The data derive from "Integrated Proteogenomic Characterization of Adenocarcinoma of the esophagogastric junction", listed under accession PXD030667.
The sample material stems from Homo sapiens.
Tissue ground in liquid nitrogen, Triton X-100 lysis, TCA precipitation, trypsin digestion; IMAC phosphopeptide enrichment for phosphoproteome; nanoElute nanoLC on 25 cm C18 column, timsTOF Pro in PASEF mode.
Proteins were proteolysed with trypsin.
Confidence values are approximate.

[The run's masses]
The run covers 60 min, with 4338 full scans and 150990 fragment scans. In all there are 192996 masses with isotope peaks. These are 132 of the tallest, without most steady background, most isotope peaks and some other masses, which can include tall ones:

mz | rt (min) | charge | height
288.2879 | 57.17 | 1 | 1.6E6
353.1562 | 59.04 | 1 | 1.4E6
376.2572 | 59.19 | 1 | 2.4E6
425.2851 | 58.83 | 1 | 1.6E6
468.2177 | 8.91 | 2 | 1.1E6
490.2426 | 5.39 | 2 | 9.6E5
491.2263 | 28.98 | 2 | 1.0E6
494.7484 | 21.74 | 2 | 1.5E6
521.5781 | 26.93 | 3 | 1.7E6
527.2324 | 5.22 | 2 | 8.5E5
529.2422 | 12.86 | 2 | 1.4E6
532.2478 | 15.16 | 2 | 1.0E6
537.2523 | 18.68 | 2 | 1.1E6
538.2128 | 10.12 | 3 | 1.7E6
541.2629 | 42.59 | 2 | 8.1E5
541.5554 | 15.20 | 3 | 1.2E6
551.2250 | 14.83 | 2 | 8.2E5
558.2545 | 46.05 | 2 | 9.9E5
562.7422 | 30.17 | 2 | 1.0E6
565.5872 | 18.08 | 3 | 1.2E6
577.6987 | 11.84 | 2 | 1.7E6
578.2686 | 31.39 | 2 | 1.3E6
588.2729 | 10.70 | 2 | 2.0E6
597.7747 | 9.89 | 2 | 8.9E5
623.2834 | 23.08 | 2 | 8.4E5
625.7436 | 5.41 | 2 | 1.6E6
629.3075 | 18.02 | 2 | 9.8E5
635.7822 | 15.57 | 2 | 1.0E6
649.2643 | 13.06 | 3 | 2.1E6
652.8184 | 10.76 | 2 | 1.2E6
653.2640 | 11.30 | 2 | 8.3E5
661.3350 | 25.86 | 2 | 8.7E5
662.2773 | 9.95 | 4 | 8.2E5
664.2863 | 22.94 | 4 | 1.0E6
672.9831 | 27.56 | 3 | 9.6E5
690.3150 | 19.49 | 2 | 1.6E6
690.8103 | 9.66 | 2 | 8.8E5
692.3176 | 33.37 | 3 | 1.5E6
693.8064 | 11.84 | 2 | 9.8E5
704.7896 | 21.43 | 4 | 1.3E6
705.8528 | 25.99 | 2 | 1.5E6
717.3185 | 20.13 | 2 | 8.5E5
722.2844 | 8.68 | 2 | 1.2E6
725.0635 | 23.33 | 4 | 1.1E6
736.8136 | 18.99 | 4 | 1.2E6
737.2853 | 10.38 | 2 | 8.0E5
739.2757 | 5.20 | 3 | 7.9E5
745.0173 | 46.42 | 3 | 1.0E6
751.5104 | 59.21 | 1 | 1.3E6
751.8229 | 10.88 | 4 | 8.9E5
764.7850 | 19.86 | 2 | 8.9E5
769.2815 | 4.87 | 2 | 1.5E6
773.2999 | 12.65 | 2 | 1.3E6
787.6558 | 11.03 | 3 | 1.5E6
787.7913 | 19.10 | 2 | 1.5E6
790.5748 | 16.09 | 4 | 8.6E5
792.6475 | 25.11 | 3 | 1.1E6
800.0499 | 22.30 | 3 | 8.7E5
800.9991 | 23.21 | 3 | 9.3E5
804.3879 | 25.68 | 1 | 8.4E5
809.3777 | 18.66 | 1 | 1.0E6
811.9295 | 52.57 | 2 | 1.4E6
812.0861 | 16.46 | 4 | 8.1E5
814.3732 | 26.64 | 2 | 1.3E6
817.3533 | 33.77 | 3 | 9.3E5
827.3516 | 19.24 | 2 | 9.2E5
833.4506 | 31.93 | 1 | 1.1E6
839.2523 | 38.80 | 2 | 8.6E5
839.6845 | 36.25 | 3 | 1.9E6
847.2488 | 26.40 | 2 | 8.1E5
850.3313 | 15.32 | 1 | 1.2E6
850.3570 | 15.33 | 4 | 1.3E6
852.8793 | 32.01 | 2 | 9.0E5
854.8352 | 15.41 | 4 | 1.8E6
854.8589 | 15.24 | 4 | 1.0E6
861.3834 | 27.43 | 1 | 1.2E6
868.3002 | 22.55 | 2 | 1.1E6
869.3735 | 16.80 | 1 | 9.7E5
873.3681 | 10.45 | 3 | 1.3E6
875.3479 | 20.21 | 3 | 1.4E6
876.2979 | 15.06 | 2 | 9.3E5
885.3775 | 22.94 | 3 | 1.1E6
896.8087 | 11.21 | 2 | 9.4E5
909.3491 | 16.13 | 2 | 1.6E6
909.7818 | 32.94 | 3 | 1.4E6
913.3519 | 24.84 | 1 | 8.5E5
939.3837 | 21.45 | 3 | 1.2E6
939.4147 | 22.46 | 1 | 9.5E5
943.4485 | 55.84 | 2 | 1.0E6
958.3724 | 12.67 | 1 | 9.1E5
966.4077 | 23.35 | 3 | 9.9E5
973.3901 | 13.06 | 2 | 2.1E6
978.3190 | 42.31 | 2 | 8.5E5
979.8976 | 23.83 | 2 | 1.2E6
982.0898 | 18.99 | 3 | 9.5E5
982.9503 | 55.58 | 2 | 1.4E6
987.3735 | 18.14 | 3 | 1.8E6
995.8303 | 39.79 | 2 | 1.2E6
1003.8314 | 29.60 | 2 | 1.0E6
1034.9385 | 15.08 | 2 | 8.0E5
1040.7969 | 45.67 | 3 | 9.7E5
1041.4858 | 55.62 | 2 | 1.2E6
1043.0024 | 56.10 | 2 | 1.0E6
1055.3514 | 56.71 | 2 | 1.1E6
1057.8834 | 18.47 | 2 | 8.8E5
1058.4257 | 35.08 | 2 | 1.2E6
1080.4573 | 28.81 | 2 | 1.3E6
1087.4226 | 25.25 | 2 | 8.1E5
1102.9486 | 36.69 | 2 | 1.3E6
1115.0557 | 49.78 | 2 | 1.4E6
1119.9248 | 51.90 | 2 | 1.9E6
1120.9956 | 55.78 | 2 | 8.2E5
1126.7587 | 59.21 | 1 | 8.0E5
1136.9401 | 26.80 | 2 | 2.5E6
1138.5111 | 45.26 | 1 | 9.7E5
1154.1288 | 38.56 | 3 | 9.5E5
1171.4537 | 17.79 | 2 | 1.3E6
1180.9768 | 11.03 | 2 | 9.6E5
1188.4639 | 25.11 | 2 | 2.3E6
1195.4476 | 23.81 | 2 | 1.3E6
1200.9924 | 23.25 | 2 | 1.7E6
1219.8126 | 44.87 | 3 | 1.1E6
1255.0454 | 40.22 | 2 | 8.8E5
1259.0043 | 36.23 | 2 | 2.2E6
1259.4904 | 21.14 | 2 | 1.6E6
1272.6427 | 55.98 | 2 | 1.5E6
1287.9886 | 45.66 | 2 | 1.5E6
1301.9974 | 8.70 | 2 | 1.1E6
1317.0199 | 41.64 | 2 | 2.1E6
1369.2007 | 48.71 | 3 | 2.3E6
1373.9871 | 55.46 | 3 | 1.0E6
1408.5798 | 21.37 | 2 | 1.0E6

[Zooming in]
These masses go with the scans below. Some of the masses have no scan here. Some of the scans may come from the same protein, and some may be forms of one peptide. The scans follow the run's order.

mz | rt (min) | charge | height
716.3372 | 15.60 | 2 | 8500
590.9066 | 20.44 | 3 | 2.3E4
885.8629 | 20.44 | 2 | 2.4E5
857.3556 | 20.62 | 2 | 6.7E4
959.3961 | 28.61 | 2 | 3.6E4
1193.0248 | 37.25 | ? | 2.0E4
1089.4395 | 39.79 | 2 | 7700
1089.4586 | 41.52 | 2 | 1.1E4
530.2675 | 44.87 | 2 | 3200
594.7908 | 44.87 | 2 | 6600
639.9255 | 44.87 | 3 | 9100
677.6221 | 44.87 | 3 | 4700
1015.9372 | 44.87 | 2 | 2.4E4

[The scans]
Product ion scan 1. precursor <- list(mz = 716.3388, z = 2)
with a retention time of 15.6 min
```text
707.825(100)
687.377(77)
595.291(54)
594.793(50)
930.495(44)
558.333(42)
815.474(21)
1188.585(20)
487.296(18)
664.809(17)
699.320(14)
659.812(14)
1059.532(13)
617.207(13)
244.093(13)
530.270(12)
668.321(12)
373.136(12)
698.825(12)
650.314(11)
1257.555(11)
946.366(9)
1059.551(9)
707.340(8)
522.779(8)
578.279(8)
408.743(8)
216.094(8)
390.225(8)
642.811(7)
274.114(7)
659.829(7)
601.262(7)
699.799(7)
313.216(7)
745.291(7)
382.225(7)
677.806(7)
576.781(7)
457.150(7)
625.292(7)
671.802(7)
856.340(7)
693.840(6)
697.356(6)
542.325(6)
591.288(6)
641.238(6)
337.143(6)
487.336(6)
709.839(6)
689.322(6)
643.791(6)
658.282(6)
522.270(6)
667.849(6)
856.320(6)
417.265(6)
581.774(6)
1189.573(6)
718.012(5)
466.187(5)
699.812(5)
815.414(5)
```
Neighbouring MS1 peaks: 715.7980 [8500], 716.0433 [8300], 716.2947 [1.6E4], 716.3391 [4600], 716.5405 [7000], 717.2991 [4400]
Top hit: NEEEDKEAAQLR
ID confidence: 99%
Labelled peaks: 216.094 a2 | 244.093 b2 | 373.136 b3 | 487.296 y4 | 530.270 y9++ | 558.333 y5 | 594.793 y10++ | 595.291 y10++ M+1 | 617.207 b5 | 650.314 y11-H2O++ | 687.377 y6 | 707.340 parent-H2O++ | 707.825 parent-NH3++ | 745.291 b6 | 815.474 y7 | 856.340 b7-H2O | 930.495 y8 | 1059.551 y9 | 1188.585 y10 | 1257.555 b11

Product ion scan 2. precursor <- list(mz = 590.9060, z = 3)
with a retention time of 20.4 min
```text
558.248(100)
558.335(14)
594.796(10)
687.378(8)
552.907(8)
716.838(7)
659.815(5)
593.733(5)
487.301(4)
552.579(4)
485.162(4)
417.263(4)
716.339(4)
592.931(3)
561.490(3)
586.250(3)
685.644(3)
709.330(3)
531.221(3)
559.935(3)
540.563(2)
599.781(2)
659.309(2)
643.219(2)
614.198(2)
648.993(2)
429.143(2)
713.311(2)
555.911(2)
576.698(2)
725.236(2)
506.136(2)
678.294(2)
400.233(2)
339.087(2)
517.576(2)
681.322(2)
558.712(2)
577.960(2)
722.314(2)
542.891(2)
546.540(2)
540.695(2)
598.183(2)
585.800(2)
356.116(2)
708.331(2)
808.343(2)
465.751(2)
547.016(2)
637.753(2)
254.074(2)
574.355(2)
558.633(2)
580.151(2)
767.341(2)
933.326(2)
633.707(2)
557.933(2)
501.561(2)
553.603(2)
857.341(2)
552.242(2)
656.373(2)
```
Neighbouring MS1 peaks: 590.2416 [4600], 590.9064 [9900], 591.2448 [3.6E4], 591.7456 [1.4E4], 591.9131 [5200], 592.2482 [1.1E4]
Relative to scan 1, the neutral mass is about 339.03 Da heavier. Shared peaks include scan 1's y4, y5, y6 and y10++.
Top hit: GS(+79.97)DNEEEDKEAAQLR
ID confidence: 99%
Labelled peaks: 356.116 b4-H3PO4 | 465.751 y8++ | 485.162 b5-H3PO4 | 487.301 y4 | 558.248 parent-H3PO4+++ | 558.335 y5 | 585.800 y10-H2O++ | 593.733 b11-H3PO4++ | 594.796 y10++ | 598.183 b10-H2O++ | 614.198 b6-H3PO4 | 633.707 b11-H2O++ | 659.309 y11++ | 687.378 y6 | 716.339 y12++ | 857.341 y14++

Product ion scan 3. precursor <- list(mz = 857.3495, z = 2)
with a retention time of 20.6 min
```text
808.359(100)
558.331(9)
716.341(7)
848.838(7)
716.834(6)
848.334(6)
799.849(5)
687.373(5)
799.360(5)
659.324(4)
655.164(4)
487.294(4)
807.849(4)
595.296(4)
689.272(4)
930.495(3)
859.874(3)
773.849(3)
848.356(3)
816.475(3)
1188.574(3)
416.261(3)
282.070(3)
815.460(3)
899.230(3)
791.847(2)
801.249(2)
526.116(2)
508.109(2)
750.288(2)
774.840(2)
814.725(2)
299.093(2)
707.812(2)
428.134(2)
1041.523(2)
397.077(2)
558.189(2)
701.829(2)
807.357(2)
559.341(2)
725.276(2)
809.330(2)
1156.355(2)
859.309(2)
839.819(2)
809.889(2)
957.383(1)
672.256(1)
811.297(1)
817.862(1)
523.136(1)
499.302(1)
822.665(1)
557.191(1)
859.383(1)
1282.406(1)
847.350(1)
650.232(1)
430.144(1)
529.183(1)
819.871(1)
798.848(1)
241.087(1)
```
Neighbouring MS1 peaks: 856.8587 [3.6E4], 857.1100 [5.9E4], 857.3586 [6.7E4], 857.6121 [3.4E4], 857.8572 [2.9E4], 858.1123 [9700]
Compared with scan 2, the neutral mass is about 57.01 Da lighter. Shared peaks include scan 2's y4, y5, y6, y11++ and y12++.
Top hit: S(+79.97)DNEEEDKEAAQLR
ID confidence: 99%
Labelled peaks: 299.093 b3-H3PO4 | 397.077 b3 | 416.261 y3 | 428.134 b4-H3PO4 | 487.294 y4 | 508.109 b4-H2O | 526.116 b4 | 557.191 b5-H3PO4 | 558.331 y5 | 655.164 b5 | 659.324 y11++ | 687.373 y6 | 707.812 y12-NH3++ | 716.341 y12++ | 773.849 y13++ | 801.249 b7-H3PO4 | 808.359 parent-H3PO4++ | 815.460 y7 | 848.356 parent-H2O++ | 848.838 parent-NH3++ | 899.230 b7 | 930.495 y8 | 1041.523 y9-H2O | 1156.355 b9 | 1188.574 y10

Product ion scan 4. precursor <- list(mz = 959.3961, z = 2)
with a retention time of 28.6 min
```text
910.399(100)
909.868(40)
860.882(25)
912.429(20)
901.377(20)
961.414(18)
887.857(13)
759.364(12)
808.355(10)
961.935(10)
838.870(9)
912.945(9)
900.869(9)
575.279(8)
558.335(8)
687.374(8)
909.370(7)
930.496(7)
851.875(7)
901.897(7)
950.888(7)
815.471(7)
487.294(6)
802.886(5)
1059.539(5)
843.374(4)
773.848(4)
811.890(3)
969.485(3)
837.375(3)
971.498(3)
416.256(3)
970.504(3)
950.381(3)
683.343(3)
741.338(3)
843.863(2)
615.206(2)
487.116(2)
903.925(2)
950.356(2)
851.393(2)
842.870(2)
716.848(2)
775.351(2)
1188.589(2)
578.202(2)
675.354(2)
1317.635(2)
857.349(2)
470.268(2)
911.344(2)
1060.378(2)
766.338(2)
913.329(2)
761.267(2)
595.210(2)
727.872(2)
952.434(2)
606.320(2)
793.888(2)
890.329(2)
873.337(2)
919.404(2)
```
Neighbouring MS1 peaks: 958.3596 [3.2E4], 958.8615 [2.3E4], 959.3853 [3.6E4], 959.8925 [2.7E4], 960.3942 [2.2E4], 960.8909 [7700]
Relative to scan 2, the neutral mass is about 147.08 Da heavier. Recurring here: that scan's y4, y5, y6 and y14++.
Top hit: FGS(+79.97)DNEEEDKEAAQLR
ID confidence: 99%
Labelled peaks: 416.256 y3 | 470.268 y4-NH3 | 487.116 b4 | 487.294 y4 | 558.335 y5 | 687.374 y6 | 761.267 b7-H3PO4 | 773.848 y13++ | 808.355 y14-H3PO4++ | 815.471 y7 | 857.349 y14++ | 910.399 parent-H3PO4++ | 930.496 y8 | 950.381 parent-H2O++ | 950.888 parent-NH3++ | 1059.539 y9 | 1188.589 y10 | 1317.635 y11

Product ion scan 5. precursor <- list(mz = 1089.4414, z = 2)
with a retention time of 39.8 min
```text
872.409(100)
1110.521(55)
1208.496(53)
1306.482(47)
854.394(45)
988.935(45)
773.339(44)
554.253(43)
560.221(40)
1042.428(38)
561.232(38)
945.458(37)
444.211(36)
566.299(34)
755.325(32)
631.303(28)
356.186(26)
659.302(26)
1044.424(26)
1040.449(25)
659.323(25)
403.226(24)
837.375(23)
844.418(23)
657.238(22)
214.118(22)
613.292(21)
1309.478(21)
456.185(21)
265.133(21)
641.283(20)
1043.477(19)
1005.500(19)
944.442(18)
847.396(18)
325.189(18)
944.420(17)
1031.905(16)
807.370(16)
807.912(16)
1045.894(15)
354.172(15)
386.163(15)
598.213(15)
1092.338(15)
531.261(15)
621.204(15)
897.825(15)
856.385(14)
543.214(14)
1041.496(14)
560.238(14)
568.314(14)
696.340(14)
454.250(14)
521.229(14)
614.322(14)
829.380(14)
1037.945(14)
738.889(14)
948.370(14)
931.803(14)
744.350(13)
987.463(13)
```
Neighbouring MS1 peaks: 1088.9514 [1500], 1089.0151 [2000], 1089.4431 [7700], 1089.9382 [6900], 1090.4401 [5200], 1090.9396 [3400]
Top hit: NVSAGTQDVPS(+79.97)PPS(+79.97)DYVER
ID confidence: 90%
Labelled peaks: 214.118 b2 | 354.172 b4-H2O | 403.226 y3 | 444.211 internal TQDV | 566.299 y4 | 641.283 b7-NH3 | 755.325 b8-H2O | 773.339 b8 | 844.418 a9 | 847.396 y7-H3PO4 | 854.394 b9-H2O | 872.409 b9 | 944.442 y8-H3PO4 | 1040.449 parent-H3PO4++ | 1042.428 y8 | 1208.496 y10-H3PO4 | 1306.482 y10

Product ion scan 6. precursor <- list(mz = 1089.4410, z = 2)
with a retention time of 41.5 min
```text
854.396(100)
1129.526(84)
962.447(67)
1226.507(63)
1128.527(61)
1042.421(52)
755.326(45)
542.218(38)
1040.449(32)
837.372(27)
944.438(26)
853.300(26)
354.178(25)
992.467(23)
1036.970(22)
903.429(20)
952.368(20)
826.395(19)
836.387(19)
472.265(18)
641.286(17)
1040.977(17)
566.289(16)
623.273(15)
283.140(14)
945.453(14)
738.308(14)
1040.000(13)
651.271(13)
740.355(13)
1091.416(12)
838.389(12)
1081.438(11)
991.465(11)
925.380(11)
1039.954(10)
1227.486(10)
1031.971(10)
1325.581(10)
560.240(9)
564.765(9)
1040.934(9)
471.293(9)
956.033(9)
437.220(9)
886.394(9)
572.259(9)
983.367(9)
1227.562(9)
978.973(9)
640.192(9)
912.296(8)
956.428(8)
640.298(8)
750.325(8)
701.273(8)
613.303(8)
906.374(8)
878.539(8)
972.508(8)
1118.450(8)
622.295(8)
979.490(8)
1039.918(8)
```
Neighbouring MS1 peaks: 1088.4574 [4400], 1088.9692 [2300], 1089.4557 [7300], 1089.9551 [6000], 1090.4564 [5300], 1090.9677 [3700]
Top hit: NVS(+79.97)AGTQDVPS(+79.97)PPSDYVER
ID confidence: 50%
Also possible: NVS(+79.97)AGTQDVPSPPS(+79.97)DYVER [30%]; NVSAGT(+79.97)QDVPS(+79.97)PPSDYVER [5%]; something unlisted [15%]
Labelled peaks (first sequence): 283.140 b3-H3PO4 | 354.178 b4-H3PO4 | 564.765 y10-H3PO4++ | 566.289 y4 | 640.298 b7-H3PO4 | 750.325 y6-H2O | 755.326 b8-H3PO4 | 853.300 b8 | 854.396 b9-H3PO4 | 944.438 y8-H2O | 952.368 b9 | 962.447 y8 | 1040.449 parent-H3PO4++ | 1118.450 b11-H3PO4 | 1128.527 y10-H3PO4 | 1129.526 y10-H3PO4 M+1 | 1226.507 y10 | 1325.581 y11

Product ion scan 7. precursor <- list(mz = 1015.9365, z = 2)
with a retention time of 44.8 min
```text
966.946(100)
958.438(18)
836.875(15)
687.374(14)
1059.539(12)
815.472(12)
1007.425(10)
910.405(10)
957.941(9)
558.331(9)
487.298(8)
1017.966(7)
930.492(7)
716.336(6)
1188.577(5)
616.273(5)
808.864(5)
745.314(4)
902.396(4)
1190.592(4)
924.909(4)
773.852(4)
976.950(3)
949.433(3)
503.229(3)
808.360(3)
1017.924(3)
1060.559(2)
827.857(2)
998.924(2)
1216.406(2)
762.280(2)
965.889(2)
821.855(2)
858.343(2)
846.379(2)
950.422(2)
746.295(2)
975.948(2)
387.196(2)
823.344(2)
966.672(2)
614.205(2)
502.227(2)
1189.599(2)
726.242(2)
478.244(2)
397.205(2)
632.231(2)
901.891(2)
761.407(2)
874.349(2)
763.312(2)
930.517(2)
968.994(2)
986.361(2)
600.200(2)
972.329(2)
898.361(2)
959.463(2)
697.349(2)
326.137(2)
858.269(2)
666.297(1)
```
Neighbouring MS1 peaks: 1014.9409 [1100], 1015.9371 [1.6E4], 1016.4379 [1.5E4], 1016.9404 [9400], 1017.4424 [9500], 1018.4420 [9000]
Relative to scan 4, the neutral mass is about 113.08 Da heavier. The peaks in common include scan 4's y4, y5, y6, y7, y8, y9, y10 and y13++. Shifted by that mass: scan 4's b4 to 600.200 (b5 here).
Top hit: LFGS(+79.97)DNEEEDKEAAQLR
ID confidence: 99%
Labelled peaks: 387.196 b4-H3PO4 | 487.298 y4 | 502.227 b5-H3PO4 | 558.331 y5 | 600.200 b5 | 616.273 b6-H3PO4 | 687.374 y6 | 716.336 y12++ | 745.314 b7-H3PO4 | 773.852 y13++ | 808.360 y14-H3PO4++ | 808.864 y14-H3PO4++ M+1 | 815.472 y7 | 823.344 b15-H3PO4++ | 836.875 y15-H3PO4++ | 874.349 b8-H3PO4 | 910.405 y16-H3PO4++ | 930.492 y8 | 966.946 parent-H3PO4++ | 972.329 b8 | 1007.425 parent-NH3++ | 1059.539 y9 | 1188.577 y10 | 1216.406 b10

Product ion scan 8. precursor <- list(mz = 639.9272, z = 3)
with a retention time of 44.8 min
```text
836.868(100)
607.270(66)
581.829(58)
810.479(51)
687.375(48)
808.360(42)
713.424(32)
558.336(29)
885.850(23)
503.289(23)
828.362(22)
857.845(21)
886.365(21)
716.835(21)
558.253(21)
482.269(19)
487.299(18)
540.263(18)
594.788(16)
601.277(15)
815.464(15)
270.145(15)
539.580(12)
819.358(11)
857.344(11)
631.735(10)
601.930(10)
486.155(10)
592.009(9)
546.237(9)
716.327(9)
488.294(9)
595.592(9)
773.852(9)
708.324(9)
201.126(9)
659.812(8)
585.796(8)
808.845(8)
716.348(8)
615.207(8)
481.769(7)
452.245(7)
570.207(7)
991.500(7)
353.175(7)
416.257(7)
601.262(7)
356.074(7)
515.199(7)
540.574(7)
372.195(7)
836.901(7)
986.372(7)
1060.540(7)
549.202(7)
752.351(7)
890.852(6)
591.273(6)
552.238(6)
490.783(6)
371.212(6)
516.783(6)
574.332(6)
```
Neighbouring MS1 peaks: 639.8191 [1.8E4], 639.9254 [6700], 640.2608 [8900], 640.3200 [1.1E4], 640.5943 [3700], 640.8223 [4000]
The same neutral mass as scan 4, in a different charge state, but 16 min later. Recurring here: that scan's y3, y4, y5, y6, y7, y13++ and y14++.
Top hit: FGS(+79.97)DNEEEDKEAAQLR
ID confidence: 99%
Labelled peaks: 416.257 y3 | 487.299 y4 | 558.336 y5 | 585.796 y10-H2O++ | 594.788 y10++ | 607.270 parent-H3PO4+++ | 631.735 b11-H3PO4++ | 687.375 y6 | 716.348 y12++ | 773.852 y13++ | 808.360 y14-H3PO4++ | 815.464 y7 | 836.868 y15-H3PO4++ | 857.344 y14++ | 857.845 y14++ M+1 | 885.850 y15++

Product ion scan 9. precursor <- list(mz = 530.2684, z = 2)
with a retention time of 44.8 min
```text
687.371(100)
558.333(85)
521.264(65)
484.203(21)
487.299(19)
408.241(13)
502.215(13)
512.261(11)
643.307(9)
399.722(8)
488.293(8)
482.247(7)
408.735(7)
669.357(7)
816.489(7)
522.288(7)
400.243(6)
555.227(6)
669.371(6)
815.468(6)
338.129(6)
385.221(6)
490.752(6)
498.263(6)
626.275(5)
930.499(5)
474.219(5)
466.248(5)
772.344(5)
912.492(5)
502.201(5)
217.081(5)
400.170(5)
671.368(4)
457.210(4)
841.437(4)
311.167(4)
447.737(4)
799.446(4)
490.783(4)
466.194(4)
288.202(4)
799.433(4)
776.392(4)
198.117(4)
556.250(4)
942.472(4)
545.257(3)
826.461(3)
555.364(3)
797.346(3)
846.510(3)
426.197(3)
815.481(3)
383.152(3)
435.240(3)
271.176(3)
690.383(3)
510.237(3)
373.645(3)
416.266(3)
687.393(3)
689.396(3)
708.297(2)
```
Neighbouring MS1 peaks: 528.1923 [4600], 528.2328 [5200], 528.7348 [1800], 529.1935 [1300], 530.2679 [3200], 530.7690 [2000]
Relative to scan 1, this peptide measures about 372.14 Da lighter. The peaks in common include that scan's y4, y5, y6, y7 and y8.
Top hit: EDKEAAQLR
ID confidence: 99%
Labelled peaks: 217.081 a2 | 271.176 y2-NH3 | 288.202 y2 | 399.722 y7-NH3++ | 408.241 y7++ | 416.266 y3 | 474.219 a4 | 484.203 b4-H2O | 487.299 y4 | 502.215 b4 | 521.264 parent-H2O++ | 558.333 y5 | 626.275 b6-H2O | 669.371 y6-H2O | 687.371 y6 | 772.344 b7 | 815.468 y7 | 912.492 y8-H2O | 930.499 y8

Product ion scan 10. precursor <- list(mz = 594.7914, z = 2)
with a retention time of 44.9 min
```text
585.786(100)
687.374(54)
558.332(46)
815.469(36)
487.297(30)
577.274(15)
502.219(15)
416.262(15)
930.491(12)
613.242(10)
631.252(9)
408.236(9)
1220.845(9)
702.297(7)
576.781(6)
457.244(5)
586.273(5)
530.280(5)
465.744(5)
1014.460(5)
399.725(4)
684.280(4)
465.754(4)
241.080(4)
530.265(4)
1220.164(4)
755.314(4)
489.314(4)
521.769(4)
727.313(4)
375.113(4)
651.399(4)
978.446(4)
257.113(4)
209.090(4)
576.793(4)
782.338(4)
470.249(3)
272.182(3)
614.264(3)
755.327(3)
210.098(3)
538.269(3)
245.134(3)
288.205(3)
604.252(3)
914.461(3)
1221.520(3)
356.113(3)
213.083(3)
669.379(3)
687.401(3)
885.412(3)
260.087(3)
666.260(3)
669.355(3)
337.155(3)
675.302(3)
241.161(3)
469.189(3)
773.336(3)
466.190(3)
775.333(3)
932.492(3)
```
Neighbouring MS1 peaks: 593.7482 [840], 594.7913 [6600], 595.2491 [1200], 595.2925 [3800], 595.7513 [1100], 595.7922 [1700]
Against scan 9, the neutral mass is about 129.05 Da heavier. The two peak together, so the shorter may have broken off the longer in the ion source. Shared peaks include that scan's y2, y3, y4, y5, y6, y7, y7++ and y8. Moved by the same mass: scan 9's b4 to 631.252 (b5 here).
Top hit: EEDKEAAQLR
ID confidence: 99%
Labelled peaks: 241.080 b2-H2O | 288.205 y2 | 356.113 b3-H2O | 399.725 y7-NH3++ | 408.236 y7++ | 416.262 y3 | 457.244 y8-NH3++ | 465.754 y8++ | 487.297 y4 | 502.219 b4 | 521.769 y9-NH3++ | 530.280 y9++ | 558.332 y5 | 585.786 parent-H2O++ | 586.273 parent-NH3++ | 613.242 b5-H2O | 631.252 b5 | 669.379 y6-H2O | 684.280 b6-H2O | 687.374 y6 | 702.297 b6 | 755.327 b7-H2O | 773.336 b7 | 815.469 y7 | 930.491 y8 | 1014.460 b9

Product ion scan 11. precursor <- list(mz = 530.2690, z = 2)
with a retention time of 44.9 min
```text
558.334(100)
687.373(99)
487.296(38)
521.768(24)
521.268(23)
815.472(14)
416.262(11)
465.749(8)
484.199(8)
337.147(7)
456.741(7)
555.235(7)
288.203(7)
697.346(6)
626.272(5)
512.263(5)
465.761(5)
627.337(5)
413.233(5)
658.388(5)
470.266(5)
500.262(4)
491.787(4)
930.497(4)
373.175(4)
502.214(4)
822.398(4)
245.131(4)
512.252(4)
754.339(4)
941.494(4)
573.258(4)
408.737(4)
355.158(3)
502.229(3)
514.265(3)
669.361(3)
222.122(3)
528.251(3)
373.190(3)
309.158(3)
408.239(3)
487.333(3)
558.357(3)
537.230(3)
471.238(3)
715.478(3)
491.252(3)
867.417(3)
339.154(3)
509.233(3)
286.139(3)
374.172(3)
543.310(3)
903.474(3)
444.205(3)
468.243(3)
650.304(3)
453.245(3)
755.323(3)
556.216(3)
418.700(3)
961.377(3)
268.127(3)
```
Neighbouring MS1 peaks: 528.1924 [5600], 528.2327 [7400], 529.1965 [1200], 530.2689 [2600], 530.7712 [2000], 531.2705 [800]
The same precursor as scan 9 and at about the same time. Shared peaks include scan 9's y2, y3, y4, y5, y6, y7, y7++ and y8.
Top hit: EDKEAAQLR
ID confidence: 99%
Labelled peaks: 288.203 y2 | 355.158 b3-H2O | 373.175 b3 | 408.239 y7++ | 416.262 y3 | 444.205 internal DKEA | 456.741 y8-H2O++ | 465.749 y8++ | 470.266 y4-NH3 | 484.199 b4-H2O | 487.296 y4 | 502.214 b4 | 521.268 parent-H2O++ | 521.768 parent-NH3++ | 555.235 b5-H2O | 556.216 b5-NH3 | 558.334 y5 | 573.258 b5 | 626.272 b6-H2O | 669.361 y6-H2O | 687.373 y6 | 754.339 b7-H2O | 755.323 b7-NH3 | 815.472 y7 | 867.417 b8-H2O | 930.497 y8

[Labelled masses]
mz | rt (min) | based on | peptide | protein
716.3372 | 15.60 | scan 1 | NEEEDKEAAQLR | EEF1D
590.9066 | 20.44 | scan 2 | GS(+79.97)DNEEEDKEAAQLR | EEF1D
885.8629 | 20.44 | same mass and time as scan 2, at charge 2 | GS(+79.97)DNEEEDKEAAQLR | EEF1D
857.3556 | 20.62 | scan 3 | S(+79.97)DNEEEDKEAAQLR | EEF1D
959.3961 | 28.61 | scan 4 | FGS(+79.97)DNEEEDKEAAQLR | EEF1D
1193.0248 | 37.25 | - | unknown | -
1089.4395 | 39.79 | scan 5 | NVSAGTQDVPS(+79.97)PPS(+79.97)DYVER | OCLN
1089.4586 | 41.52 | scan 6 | NVS(+79.97)AGTQDVPS(+79.97)PPSDYVER (site uncertain) | OCLN
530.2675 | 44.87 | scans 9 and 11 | EDKEAAQLR | EEF1D
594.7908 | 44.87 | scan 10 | EEDKEAAQLR | EEF1D
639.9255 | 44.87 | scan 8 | FGS(+79.97)DNEEEDKEAAQLR | EEF1D
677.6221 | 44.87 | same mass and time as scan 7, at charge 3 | LFGS(+79.97)DNEEEDKEAAQLR | EEF1D
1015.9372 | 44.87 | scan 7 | LFGS(+79.97)DNEEEDKEAAQLR | EEF1D

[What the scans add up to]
- Scans 1, 2, 3, 4, 7, 8, 9, 10 and 11: 7 peptides of Elongation factor 1-delta (EEF1D, P29692). These scans cover residues 159-175 of its 281 residues.